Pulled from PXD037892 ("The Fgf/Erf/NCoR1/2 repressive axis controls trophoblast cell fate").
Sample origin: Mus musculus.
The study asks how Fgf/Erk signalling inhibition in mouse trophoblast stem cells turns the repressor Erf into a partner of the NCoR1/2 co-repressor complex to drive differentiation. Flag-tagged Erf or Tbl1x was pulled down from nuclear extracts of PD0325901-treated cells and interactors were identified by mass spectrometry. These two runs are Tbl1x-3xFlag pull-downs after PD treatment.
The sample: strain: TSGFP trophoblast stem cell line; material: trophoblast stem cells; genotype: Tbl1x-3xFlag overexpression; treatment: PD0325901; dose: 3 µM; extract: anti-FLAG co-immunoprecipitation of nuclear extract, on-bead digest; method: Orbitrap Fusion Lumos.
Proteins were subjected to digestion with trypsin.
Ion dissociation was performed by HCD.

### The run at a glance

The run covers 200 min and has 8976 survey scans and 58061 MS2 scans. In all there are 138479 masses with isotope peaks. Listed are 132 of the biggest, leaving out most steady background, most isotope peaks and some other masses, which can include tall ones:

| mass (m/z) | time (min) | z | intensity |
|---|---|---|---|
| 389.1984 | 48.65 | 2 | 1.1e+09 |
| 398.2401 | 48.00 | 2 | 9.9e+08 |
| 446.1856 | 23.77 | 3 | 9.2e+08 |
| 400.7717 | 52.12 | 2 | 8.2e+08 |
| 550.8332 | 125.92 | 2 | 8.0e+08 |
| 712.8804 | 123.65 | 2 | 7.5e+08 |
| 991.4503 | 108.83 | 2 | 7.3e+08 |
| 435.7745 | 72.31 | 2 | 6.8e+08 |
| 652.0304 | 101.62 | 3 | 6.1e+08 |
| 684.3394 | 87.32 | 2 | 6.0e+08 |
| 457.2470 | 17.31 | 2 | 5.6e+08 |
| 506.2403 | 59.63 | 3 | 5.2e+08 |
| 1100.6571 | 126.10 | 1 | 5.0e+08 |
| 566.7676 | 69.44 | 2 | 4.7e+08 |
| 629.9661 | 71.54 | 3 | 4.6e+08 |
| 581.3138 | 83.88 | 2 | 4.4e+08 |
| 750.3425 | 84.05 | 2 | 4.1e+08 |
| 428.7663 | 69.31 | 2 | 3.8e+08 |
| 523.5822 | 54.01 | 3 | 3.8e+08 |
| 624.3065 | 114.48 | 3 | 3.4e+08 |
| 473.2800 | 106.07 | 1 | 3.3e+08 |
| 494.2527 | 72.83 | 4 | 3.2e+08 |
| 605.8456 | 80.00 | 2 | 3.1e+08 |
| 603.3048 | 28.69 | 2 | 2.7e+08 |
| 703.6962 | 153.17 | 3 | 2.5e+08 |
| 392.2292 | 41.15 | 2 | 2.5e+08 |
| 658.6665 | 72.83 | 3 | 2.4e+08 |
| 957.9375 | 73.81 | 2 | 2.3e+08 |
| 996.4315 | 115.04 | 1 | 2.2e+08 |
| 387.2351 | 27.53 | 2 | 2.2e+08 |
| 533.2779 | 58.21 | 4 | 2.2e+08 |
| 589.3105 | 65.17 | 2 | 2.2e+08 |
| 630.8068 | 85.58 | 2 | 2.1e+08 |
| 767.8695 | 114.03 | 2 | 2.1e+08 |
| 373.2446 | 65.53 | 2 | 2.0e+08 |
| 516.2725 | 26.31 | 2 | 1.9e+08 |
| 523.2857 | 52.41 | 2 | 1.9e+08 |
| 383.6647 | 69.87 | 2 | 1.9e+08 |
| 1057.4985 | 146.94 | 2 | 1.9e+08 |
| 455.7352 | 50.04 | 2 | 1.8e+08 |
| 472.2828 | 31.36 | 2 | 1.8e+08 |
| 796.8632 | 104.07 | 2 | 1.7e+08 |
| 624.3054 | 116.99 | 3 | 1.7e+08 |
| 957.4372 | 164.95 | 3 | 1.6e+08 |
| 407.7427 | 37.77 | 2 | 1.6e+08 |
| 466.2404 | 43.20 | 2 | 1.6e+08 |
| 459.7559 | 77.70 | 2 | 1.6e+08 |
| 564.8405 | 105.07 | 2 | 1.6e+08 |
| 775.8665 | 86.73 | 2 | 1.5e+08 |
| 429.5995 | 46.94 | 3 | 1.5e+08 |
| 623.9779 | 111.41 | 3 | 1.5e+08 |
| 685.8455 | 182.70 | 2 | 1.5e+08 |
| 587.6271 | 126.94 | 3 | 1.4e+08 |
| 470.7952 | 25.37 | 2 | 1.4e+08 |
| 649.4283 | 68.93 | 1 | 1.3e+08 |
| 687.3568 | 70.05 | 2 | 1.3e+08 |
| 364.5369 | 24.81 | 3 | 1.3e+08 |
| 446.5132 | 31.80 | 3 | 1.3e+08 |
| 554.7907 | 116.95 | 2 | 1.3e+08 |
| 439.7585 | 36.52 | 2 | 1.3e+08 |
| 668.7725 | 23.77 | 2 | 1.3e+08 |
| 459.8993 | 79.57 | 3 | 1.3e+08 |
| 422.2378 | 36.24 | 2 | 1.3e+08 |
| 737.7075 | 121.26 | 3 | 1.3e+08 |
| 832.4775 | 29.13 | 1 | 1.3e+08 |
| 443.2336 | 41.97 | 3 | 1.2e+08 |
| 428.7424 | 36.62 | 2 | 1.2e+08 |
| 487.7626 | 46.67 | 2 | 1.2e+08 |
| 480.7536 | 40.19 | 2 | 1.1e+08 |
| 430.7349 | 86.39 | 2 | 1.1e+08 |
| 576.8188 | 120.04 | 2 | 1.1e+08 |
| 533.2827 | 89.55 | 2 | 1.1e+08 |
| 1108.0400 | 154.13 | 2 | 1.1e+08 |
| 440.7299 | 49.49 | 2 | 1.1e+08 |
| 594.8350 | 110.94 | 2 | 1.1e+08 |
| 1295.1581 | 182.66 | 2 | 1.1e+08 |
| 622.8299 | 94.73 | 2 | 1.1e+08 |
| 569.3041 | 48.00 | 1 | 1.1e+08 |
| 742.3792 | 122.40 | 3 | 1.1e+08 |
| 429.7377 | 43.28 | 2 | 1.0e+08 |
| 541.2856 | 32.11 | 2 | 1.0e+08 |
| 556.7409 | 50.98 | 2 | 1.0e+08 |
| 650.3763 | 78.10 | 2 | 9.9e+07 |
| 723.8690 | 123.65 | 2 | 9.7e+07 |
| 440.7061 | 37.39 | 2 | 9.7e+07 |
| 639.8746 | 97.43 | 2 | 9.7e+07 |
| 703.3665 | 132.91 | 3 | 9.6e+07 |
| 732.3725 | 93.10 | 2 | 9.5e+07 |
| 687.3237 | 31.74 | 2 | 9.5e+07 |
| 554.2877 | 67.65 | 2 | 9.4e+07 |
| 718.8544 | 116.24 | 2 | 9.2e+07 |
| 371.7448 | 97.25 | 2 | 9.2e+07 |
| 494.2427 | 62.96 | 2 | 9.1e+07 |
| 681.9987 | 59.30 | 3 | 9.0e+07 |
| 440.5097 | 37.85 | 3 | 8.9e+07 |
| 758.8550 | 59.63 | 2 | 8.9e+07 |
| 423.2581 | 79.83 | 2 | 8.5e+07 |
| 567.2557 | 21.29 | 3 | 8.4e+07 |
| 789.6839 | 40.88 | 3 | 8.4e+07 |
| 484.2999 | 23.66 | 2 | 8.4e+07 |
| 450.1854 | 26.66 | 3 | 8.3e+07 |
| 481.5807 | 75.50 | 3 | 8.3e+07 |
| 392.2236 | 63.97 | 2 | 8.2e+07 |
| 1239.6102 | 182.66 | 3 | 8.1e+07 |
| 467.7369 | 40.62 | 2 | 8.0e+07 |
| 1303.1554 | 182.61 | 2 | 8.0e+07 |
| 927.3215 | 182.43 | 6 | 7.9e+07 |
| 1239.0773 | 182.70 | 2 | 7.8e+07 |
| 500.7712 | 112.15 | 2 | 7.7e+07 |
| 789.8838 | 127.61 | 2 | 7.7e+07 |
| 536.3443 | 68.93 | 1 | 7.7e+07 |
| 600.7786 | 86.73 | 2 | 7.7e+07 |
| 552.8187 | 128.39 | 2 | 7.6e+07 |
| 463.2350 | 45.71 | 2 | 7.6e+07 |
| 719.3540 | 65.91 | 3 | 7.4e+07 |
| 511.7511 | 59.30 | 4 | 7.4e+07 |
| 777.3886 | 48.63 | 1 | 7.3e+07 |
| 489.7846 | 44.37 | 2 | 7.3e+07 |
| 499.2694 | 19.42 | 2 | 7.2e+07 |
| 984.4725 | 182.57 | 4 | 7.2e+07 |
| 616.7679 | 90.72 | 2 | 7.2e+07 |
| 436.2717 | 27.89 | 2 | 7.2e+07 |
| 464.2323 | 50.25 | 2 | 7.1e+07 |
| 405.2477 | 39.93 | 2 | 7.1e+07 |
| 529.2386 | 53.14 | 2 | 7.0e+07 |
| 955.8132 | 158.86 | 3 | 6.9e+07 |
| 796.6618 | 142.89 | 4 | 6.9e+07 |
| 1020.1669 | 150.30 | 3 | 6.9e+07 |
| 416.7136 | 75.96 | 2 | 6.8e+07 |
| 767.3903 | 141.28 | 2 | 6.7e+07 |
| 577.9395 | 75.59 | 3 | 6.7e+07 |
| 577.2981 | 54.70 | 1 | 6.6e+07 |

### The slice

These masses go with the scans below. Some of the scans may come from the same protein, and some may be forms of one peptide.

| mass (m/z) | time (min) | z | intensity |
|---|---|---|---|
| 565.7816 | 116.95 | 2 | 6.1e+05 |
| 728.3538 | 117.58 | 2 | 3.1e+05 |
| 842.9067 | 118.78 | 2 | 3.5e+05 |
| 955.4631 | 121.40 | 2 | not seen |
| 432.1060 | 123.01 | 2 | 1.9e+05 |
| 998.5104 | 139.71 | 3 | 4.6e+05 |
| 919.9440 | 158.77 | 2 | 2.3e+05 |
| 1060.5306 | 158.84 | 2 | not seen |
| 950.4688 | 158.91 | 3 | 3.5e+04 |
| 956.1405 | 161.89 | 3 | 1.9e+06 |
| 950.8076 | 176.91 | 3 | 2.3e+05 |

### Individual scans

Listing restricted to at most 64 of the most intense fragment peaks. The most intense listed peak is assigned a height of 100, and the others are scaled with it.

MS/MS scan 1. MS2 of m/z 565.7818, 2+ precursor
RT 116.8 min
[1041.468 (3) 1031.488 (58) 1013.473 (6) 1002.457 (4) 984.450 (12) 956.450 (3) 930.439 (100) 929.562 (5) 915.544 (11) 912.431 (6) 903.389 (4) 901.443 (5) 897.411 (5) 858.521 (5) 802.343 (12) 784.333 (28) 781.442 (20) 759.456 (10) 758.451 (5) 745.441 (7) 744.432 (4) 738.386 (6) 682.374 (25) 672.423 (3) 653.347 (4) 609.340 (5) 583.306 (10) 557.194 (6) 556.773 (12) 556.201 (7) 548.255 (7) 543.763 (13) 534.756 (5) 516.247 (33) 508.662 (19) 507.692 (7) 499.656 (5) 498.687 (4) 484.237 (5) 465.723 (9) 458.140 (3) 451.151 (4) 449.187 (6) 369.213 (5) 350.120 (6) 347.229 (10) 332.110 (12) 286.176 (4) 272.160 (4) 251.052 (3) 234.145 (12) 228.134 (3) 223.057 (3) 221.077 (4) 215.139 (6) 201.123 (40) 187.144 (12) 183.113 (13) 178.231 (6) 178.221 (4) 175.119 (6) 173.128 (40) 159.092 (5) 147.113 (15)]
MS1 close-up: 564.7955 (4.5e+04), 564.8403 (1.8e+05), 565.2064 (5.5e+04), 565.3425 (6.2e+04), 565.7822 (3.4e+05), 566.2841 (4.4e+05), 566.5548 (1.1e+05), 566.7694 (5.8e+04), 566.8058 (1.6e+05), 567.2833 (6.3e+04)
Match: VTC[Methylthio]VVVDISK + a sodium ion in place of a proton (+21.982 Da) (site open)
Estimated confidence: 0.90
Fragment assignments: y1 = 147.113, a2 = 173.128, b2-H2O = 183.113, b2 = 201.123, internal-TC[Methylthio]-CO = 223.057, y2 = 234.145, internal-TC[Methylthio] = 251.052, b3-H2O = 332.110, y3 = 347.229, b3 = 350.120, b4 = 449.187, y8++ = 465.723, y4 = 484.237, y9++ = 516.247, b5 = 548.255, precursor-H2O++ = 556.773, y5 = 583.306, y6 = 682.374, y7 = 781.442, b7 = 784.333, b8 = 897.411, y8-H2O = 912.431, y8 = 930.439, a9 = 956.450, b9 = 984.450, y9-H2O = 1013.473, y9 = 1031.488

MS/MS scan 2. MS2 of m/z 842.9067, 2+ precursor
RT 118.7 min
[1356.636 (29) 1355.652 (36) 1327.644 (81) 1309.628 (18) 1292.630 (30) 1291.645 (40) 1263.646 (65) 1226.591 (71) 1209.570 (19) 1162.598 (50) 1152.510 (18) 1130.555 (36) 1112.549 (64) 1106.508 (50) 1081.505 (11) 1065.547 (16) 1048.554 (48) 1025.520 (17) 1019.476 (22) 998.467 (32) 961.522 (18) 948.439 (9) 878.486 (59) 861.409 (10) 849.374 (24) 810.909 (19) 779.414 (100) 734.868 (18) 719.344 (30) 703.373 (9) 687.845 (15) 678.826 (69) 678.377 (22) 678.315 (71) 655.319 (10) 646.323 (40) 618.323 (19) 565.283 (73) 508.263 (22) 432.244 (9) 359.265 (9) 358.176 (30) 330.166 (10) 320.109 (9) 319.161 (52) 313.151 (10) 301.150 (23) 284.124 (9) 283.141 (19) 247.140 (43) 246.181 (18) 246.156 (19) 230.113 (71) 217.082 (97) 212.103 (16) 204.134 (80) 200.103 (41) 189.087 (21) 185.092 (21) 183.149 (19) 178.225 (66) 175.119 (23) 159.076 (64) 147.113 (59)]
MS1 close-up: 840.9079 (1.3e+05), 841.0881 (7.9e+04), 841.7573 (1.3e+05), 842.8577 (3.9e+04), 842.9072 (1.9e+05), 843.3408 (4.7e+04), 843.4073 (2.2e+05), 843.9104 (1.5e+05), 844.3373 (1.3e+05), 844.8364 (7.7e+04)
Match: SAAQTNSM[Oxidation]VTLGC[Methylthio]LVK
Estimated confidence: 0.99
Fragment assignments: y1 = 147.113, b2 = 159.076, b3-H2O = 212.103, b3 = 230.113, y2 = 246.181, internal-AQT-H2O = 283.141, internal-AQT = 301.150, internal-LGC[Methylthio] = 320.109, b4 = 358.176, y3 = 359.265, y4 = 508.263, y5 = 565.283, y12-H2O++ = 655.319, y13-H2O++ = 719.344, y7 = 779.414, precursor-CH4SO++ = 810.909, y8 = 878.486, y9-CH4SO = 961.522, y9 = 1025.520, y10-CH4SO = 1048.554, y10 = 1112.549, y11-CH4SO = 1162.598, y11-NH3 = 1209.570, y11 = 1226.591, y12-CH4SO = 1263.646, y12-H2O = 1309.628, y12 = 1327.644

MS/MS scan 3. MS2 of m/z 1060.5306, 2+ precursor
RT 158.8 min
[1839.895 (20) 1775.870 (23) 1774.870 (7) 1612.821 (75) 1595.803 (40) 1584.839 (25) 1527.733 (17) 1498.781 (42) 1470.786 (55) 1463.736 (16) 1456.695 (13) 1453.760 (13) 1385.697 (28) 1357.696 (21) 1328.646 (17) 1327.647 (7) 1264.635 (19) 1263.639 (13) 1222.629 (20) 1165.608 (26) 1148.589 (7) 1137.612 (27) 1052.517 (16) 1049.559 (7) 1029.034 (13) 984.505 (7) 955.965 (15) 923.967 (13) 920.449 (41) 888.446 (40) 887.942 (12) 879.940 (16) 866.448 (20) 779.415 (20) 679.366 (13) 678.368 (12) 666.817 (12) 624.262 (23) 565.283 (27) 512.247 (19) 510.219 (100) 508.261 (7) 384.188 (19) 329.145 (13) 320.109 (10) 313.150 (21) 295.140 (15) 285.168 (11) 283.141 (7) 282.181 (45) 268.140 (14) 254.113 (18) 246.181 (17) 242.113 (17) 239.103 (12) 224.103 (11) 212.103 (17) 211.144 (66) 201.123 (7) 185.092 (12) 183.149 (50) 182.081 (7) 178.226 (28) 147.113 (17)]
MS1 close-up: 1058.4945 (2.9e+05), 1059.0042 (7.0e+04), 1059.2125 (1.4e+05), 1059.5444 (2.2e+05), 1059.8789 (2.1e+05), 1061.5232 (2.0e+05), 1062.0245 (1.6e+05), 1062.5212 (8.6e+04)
Against scan 2, this peptide measures about 435.25 Da heavier. Recurring here: scan 2's y1, y2, y4, y5, y7 and y12.
Match: PLAPGSAAQTNSM[Oxidation]VTLGC[Methylthio]LVK
Estimated confidence: 0.90
Fragment assignments: y1 = 147.113, a2 = 183.149, b2 = 211.144, internal-PGS-H2O = 224.103, internal-PGS = 242.113, y2 = 246.181, b3 = 282.181, internal-APGS = 313.150, internal-LGC[Methylthio] = 320.109, internal-PGSAA = 384.188, y4 = 508.261, internal-PGSAAQ = 512.247, y5 = 565.283, y6 = 678.368, y7 = 779.415, y12-CH4SO = 1263.639, y12-CH4SO isotope = 1264.635, y12 = 1327.647

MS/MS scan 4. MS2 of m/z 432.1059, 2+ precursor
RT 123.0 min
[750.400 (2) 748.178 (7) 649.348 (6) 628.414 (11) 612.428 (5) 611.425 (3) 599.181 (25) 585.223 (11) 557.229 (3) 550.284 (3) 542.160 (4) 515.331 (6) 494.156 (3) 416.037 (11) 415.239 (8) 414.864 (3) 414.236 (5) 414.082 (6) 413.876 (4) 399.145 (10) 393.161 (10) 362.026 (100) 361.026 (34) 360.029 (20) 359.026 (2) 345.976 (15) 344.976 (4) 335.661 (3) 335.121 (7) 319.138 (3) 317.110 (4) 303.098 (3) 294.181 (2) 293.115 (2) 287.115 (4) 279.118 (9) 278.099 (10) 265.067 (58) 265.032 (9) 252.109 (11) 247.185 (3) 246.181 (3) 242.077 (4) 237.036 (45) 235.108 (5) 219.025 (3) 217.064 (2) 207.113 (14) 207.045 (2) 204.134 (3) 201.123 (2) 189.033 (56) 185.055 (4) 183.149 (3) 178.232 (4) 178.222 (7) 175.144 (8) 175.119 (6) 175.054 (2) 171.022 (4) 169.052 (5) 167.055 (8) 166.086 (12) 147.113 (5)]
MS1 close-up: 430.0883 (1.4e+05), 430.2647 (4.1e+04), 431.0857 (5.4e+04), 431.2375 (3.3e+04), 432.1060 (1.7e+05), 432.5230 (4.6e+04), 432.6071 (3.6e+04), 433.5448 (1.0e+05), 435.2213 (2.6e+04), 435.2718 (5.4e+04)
Match: DC[Methylthio]GC[Methylthio]KPC[Methylthio]
Estimated confidence: 0.98
Fragment assignments: a2 = 237.036, b2 = 265.032, y2 = 265.067, internal-GC[Methylthio]K = 335.121, y3 = 393.161, y4 = 542.160, y5 = 599.181, y6 = 748.178

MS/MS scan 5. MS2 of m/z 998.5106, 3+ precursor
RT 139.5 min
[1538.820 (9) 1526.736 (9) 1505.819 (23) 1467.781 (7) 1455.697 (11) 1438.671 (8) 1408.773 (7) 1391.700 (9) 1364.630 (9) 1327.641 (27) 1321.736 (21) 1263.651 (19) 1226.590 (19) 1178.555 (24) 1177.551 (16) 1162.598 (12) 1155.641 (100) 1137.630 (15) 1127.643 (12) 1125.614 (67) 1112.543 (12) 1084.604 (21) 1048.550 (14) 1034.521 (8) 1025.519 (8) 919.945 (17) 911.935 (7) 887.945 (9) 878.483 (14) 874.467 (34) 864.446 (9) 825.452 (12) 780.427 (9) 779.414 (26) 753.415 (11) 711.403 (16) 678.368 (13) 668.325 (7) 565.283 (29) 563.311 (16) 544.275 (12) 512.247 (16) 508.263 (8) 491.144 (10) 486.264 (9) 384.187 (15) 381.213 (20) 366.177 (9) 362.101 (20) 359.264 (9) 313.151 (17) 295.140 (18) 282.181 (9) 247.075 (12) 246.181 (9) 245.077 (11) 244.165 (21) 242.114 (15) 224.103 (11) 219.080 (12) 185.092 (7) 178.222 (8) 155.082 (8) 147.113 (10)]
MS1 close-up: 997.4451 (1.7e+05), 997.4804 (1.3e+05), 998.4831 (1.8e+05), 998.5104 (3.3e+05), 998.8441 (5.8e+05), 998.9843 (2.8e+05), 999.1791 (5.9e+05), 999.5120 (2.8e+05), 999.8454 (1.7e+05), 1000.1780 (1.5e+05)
Compared with scan 3, the neutral mass is about 873.46 Da heavier. The peaks in common include scan 3's y1, y2, y4, y5, y6, y7 and y12. Shifted by that mass: that scan's b2 to 1084.604 (b10 here), b3 to 1155.641 (b11 here).
Match: KTTPPSVYPLAPGSAAQTNSM[Oxidation]VTLGC[Methylthio]LVK
Estimated confidence: 0.99
Fragment assignments: y1 = 147.113, internal-PG = 155.082, internal-PS = 185.092, internal-PGS-H2O = 224.103, internal-PGS = 242.114, y2 = 246.181, internal-PLA = 282.181, internal-APGS = 313.151, y3 = 359.264, internal-PPSV = 381.213, internal-PGSAA = 384.187, b9++ = 486.264, y4 = 508.263, internal-PGSAAQ = 512.247, internal-PPSVY = 544.275, y5 = 565.283, y6 = 678.368, b7 = 711.403, y7 = 779.414, b8 = 874.467, y8 = 878.483, y18-CH4SO++ = 887.945, y18++ = 919.945, y9 = 1025.519, y10-CH4SO = 1048.550, b10 = 1084.604, y10 = 1112.543, a11 = 1127.643, b11-H2O = 1137.630, b11 = 1155.641, y11-CH4SO = 1162.598, y11 = 1226.590, y12-CH4SO = 1263.651, y12 = 1327.641, y13-CH4SO = 1391.700, y13-NH3 = 1438.671, y13 = 1455.697, b15 = 1467.781, y14 = 1526.736, b16 = 1538.820

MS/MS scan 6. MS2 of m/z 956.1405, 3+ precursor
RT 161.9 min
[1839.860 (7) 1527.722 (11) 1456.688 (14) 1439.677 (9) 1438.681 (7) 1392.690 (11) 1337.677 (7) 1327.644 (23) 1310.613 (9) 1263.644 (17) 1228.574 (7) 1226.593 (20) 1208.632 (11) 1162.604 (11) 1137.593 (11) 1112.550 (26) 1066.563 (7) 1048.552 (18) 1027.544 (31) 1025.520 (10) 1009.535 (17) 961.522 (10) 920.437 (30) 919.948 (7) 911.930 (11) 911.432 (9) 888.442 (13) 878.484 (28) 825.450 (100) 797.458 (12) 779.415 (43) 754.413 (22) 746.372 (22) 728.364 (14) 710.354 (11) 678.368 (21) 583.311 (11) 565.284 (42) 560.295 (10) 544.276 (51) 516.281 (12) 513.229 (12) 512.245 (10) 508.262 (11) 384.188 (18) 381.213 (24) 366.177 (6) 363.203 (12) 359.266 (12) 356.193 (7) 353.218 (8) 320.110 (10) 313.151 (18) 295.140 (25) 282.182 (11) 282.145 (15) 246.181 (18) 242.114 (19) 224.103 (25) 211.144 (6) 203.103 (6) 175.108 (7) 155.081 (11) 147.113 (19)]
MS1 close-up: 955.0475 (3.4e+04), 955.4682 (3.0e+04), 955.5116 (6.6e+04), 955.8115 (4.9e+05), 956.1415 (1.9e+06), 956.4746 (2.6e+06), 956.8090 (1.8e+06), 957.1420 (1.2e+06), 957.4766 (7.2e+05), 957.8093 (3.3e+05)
Compared with scan 5, the neutral mass is about 127.11 Da lighter. Recurring here: scan 5's y5, y6, y7, y8, y9, y10, y11 and y12.
Match: TTPPSVYPLAPGSAAQ[Deamidated]TNSM[Oxidation]VTLGC[Methylthio]LVK
Estimated confidence: 0.99
Fragment assignments: y1 = 147.113, internal-PG = 155.081, a2 = 175.108, b2 = 203.103, internal-PL = 211.144, internal-PGS-H2O = 224.103, internal-PGS = 242.114, y2 = 246.181, b3-H2O = 282.145, internal-PLA = 282.182, internal-APGS = 313.151, internal-LGC[Methylthio] = 320.110, y3 = 359.266, internal-PPSV = 381.213, internal-PGSAA = 384.188, y4 = 508.262, internal-PGSAAQ[Deamidated] = 513.229, internal-PPSVY = 544.276, y5 = 565.284, b6 = 583.311, y6 = 678.368, b7-H2O = 728.364, b7 = 746.372, y7 = 779.415, y8 = 878.484, y18-CH4SO++ = 888.442, y18-H2O++ = 911.432, y18-NH3++ = 911.930, y18++ = 920.437, y9-CH4SO = 961.522, b10-H2O = 1009.535, y9 = 1025.520, b10 = 1027.544, y10-CH4SO = 1048.552, y10 = 1112.550, y11 = 1226.593, y12-CH4SO = 1263.644, y12-NH3 = 1310.613, y12 = 1327.644, y13-CH4SO = 1392.690, y13-H2O = 1438.681, y13-H2O isotope = 1439.677, y13 = 1456.688, y14 = 1527.722, y18 = 1839.860

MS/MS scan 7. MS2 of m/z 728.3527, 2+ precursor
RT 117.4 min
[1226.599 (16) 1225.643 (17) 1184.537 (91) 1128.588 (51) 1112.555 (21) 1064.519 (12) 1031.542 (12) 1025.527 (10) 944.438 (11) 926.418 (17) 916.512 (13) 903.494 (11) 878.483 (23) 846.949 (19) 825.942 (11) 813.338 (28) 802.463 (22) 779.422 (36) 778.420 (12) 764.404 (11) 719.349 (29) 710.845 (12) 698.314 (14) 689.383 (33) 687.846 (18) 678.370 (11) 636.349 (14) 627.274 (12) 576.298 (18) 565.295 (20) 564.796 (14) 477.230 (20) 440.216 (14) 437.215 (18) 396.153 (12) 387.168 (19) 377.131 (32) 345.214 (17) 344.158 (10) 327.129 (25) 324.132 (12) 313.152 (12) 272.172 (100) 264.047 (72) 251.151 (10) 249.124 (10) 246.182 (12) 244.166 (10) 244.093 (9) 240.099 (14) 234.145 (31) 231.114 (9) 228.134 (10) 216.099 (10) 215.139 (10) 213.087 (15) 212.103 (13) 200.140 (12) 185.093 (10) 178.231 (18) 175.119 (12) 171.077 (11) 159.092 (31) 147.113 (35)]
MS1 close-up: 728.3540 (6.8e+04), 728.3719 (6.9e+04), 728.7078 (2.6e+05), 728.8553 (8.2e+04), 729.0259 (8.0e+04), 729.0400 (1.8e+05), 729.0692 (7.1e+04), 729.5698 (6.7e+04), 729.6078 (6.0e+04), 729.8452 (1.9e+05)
Relative to scan 2, this peptide measures about 229.11 Da lighter. The peaks in common include scan 2's y1, y2, y7, y8, y9, y10 and y11.
Match: QTNSM[Oxidation]VTLGC[Methylthio]LVK
Estimated confidence: 0.99
Fragment assignments: y1 = 147.113, b2-H2O = 212.103, b2-NH3 = 213.087, y2 = 246.182, b3-NH3 = 327.129, b3 = 344.158, y6 = 678.370, precursor-H2O++ = 719.349, y7 = 779.422, y8 = 878.483, y9 = 1025.527, y10 = 1112.555, y11 = 1226.599

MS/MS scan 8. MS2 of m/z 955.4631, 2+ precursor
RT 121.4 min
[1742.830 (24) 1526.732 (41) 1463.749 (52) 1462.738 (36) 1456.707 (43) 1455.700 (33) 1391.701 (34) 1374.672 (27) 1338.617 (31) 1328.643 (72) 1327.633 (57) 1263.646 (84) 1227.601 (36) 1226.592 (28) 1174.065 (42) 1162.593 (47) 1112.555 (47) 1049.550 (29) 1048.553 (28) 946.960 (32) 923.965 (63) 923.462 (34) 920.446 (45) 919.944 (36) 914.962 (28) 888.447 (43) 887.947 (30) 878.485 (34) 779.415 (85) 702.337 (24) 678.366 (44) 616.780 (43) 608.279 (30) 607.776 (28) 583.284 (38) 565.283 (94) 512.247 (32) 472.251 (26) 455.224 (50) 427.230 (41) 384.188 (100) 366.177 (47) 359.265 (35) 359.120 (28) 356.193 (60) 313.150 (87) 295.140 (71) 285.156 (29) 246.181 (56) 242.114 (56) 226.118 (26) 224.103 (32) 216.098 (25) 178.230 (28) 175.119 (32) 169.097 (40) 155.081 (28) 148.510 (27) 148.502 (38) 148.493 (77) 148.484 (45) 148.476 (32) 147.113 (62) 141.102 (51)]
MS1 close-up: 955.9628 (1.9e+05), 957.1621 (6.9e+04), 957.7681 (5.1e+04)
Compared with scan 3, this peptide measures about 210.13 Da lighter. Recurring here: that scan's y1, y2, y5, y6, y7 and y12.
Match: APGSAAQTNSM[Oxidation]VTLGC[Methylthio]LVK
Estimated confidence: 0.99
Fragment assignments: a2 = 141.102, y1 = 147.113, internal-PG = 155.081, b2 = 169.097, internal-TN = 216.098, internal-PGS-H2O = 224.103, b3 = 226.118, internal-PGS = 242.114, y2 = 246.181, a4 = 285.156, b4-H2O = 295.140, b4 = 313.150, a5 = 356.193, y3 = 359.265, b5-H2O = 366.177, b5 = 384.188, a6 = 427.230, b6 = 455.224, internal-PGSAAQ = 512.247, y5 = 565.283, b7 = 583.284, y6 = 678.366, y7 = 779.415, y8 = 878.485, y18-CH4SO++ = 887.947, y18-CH4SO++ isotope = 888.447, y18++ = 919.944, y18++ isotope = 920.446, precursor-CH4SO++ = 923.462, precursor-CH4SO++ isotope = 923.965, y10-CH4SO = 1048.553, y10-CH4SO isotope = 1049.550, y10 = 1112.555, y11-CH4SO = 1162.593, y11 = 1226.592, y11 isotope = 1227.601, y12-CH4SO = 1263.646, y12 = 1327.633, y12 isotope = 1328.643, y13-CH4SO = 1391.701, y13 = 1455.700, y13 isotope = 1456.707, y14-CH4SO = 1462.738, y14-CH4SO isotope = 1463.749, y14 = 1526.732

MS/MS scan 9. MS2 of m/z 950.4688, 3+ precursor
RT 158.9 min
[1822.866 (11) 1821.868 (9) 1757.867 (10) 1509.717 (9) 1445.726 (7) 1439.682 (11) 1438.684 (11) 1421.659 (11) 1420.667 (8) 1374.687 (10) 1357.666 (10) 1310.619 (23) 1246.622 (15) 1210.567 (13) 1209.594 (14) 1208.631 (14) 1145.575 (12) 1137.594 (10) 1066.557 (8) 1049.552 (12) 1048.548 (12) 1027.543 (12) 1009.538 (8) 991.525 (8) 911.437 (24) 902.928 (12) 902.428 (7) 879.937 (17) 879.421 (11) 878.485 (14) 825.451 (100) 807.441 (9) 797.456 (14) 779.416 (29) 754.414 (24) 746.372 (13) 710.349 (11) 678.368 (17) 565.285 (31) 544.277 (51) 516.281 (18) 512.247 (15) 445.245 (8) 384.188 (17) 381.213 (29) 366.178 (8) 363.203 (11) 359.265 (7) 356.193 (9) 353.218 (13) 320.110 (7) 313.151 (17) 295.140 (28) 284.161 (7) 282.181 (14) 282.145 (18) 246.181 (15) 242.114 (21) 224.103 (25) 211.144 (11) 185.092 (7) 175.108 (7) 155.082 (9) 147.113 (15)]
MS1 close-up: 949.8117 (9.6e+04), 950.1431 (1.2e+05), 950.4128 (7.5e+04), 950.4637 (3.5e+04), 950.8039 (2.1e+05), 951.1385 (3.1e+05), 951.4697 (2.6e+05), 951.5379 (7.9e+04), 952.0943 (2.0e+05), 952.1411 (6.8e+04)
Relative to scan 6, this peptide measures about 17.02 Da lighter. Shared peaks include that scan's b10, y1, y2, y3, y5, y6, y7 and y8.
Match: TTPPSVYPLAPGSAAQTNSMVTLGC[Methylthio]LVK
Estimated confidence: 0.90
Fragment assignments: y1 = 147.113, a2 = 175.108, b2-H2O = 185.092, internal-PGS-H2O = 224.103, internal-PGS = 242.114, y2 = 246.181, b3-H2O = 282.145, internal-PLA = 282.181, internal-PSV = 284.161, internal-APGS = 313.151, internal-LGC[Methylthio] = 320.110, y3 = 359.265, internal-PPSV = 381.213, internal-PGSAA = 384.188, internal-YPLA = 445.245, internal-PGSAAQ = 512.247, internal-PPSVY = 544.277, y5 = 565.285, y6 = 678.368, b7 = 746.372, y7 = 779.416, y8 = 878.485, b10 = 1027.543, y27++ = 1374.687

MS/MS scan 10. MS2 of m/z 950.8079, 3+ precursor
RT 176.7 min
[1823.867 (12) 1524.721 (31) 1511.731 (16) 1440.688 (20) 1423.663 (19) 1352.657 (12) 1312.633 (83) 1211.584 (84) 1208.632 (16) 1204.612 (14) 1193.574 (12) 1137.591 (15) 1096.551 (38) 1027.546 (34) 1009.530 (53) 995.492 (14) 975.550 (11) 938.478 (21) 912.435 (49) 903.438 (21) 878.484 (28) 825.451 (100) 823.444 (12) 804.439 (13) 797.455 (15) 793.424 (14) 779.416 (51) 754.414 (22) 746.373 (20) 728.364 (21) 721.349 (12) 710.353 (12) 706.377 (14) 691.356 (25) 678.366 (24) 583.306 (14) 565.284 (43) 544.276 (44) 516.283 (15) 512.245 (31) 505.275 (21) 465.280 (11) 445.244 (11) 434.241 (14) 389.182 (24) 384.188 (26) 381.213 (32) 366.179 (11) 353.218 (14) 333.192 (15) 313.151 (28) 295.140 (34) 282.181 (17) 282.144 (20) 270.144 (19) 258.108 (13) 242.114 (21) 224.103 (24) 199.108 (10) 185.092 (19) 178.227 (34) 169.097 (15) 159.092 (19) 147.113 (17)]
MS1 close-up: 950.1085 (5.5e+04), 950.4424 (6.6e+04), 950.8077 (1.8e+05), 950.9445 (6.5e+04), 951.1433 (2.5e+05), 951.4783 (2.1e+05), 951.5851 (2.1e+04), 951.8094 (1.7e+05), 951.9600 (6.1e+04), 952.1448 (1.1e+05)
Relative to scan 9, the neutral mass is about 1.02 Da heavier. The peaks in common include that scan's b7, b10, y1, y5, y6, y7 and y8.
Match: TTPPSVYPLAPGSAAQTN[Deamidated]SMVTLGC[Methylthio]LVK
Estimated confidence: 0.99
Fragment assignments: y1 = 147.113, internal-AP = 169.097, b2-H2O = 185.092, internal-TP = 199.108, internal-PGS-H2O = 224.103, internal-PGS = 242.114, b3-H2O = 282.144, internal-PLA = 282.181, internal-APGS = 313.151, internal-PPSV = 381.213, internal-PGSAA = 384.188, internal-YPLA = 445.244, internal-PGSAAQ = 512.245, internal-PPSVY = 544.276, y5 = 565.284, b6 = 583.306, y6 = 678.366, b7-H2O = 728.364, b7 = 746.373, y7 = 779.416, y8 = 878.484, y18-H2O++ = 903.438, y18++ = 912.435, y20-H2O++ = 995.492, y9 = 1009.530, b10 = 1027.546, y10 = 1096.551, y11-H2O = 1193.574, y11 = 1211.584, y12 = 1312.633, y13-NH3 = 1423.663, y13 = 1440.688, y14 = 1511.731, y18 = 1823.867

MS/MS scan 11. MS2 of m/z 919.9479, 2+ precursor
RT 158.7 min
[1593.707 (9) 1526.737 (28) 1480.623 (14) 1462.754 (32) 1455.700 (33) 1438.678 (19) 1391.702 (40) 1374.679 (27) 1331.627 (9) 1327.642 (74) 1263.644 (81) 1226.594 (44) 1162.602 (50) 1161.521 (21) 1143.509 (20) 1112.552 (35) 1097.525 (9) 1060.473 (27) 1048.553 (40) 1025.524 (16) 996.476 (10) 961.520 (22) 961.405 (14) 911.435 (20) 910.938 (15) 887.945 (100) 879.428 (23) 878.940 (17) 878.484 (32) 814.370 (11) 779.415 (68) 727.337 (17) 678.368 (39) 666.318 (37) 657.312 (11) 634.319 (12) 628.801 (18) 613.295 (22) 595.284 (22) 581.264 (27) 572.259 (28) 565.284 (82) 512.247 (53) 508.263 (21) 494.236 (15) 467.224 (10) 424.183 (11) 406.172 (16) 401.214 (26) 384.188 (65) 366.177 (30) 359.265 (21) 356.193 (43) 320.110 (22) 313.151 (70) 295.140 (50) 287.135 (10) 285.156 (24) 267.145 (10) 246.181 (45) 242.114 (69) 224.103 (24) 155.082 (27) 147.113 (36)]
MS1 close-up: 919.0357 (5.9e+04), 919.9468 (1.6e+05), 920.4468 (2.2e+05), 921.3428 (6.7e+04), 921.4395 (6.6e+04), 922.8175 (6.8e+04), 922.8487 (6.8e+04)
Relative to scan 8, the neutral mass is about 71.03 Da lighter. Recurring here: scan 8's y6, y7, y8, y10, y11, y12, y13 and y14. Moved by the same mass: scan 8's b4 to 242.114 (b3 here), b5 to 313.151 (b4 here), b6 to 384.188 (b5 here), b7 to 512.247 (b6 here).
Match: PGSAAQTNSM[Oxidation]VTLGC[Methylthio]LVK
Estimated confidence: 0.99
Fragment assignments: y1 = 147.113, b2 = 155.082, b3-H2O = 224.103, b3 = 242.114, y2 = 246.181, a4 = 285.156, internal-GSAA = 287.135, b4-H2O = 295.140, b4 = 313.151, internal-LGC[Methylthio] = 320.110, a5 = 356.193, y3 = 359.265, b5-H2O = 366.177, b5 = 384.188, b6-H2O = 494.236, y4 = 508.263, b6 = 512.247, y5 = 565.284, b7-H2O = 595.284, b7 = 613.295, y6 = 678.368, b8 = 727.337, y7 = 779.415, b9 = 814.370, y8 = 878.484, precursor-CH4SO++ = 887.945, precursor-H2O++ = 910.938, precursor-NH3++ = 911.435, b10 = 961.405, y9-CH4SO = 961.520, b11-CH4SO = 996.476, y9 = 1025.524, y10-CH4SO = 1048.553, b11 = 1060.473, b12-CH4SO = 1097.525, y10 = 1112.552, b12-H2O = 1143.509, b12 = 1161.521, y11-CH4SO = 1162.602, y11 = 1226.594, y12-CH4SO = 1263.644, y12 = 1327.642, b14 = 1331.627, y13-CH4SO = 1391.702, y13-NH3 = 1438.678, y13 = 1455.700, b15 = 1480.623, y14 = 1526.737, b16 = 1593.707

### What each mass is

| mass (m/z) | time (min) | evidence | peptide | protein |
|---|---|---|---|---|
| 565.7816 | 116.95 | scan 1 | VTC[Methylthio]VVVDISK with a sodium ion in place of a proton (+21.982 Da) (unlocalised) | Ighg1 |
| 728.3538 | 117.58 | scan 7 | QTNSM[Oxidation]VTLGC[Methylthio]LVK | Ighg1 |
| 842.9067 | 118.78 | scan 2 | SAAQTNSM[Oxidation]VTLGC[Methylthio]LVK | Ighg1 |
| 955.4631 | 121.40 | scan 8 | APGSAAQTNSM[Oxidation]VTLGC[Methylthio]LVK | Ighg1 |
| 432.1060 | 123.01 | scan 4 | DC[Methylthio]GC[Methylthio]KPC[Methylthio] | Ighg1 |
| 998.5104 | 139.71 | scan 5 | KTTPPSVYPLAPGSAAQTNSM[Oxidation]VTLGC[Methylthio]LVK | Ighg1 |
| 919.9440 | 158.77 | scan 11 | PGSAAQTNSM[Oxidation]VTLGC[Methylthio]LVK | Ighg1 |
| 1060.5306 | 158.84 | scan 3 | PLAPGSAAQTNSM[Oxidation]VTLGC[Methylthio]LVK | Ighg1 |
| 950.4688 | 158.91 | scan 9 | TTPPSVYPLAPGSAAQTNSMVTLGC[Methylthio]LVK | Ighg1 |
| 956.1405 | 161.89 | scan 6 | TTPPSVYPLAPGSAAQ[Deamidated]TNSM[Oxidation]VTLGC[Methylthio]LVK | Ighg1 |
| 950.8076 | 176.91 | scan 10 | TTPPSVYPLAPGSAAQTN[Deamidated]SMVTLGC[Methylthio]LVK | Ighg1 |

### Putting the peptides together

- Scans 1, 2, 3, 4, 5, 6, 7, 8, 9, 10 and 11: 9 peptides of Ig gamma-1 chain C region secreted form (Ighg1, P01868). These scans cover residues 2-30, 101-107 and 136-145 of its 324 residues.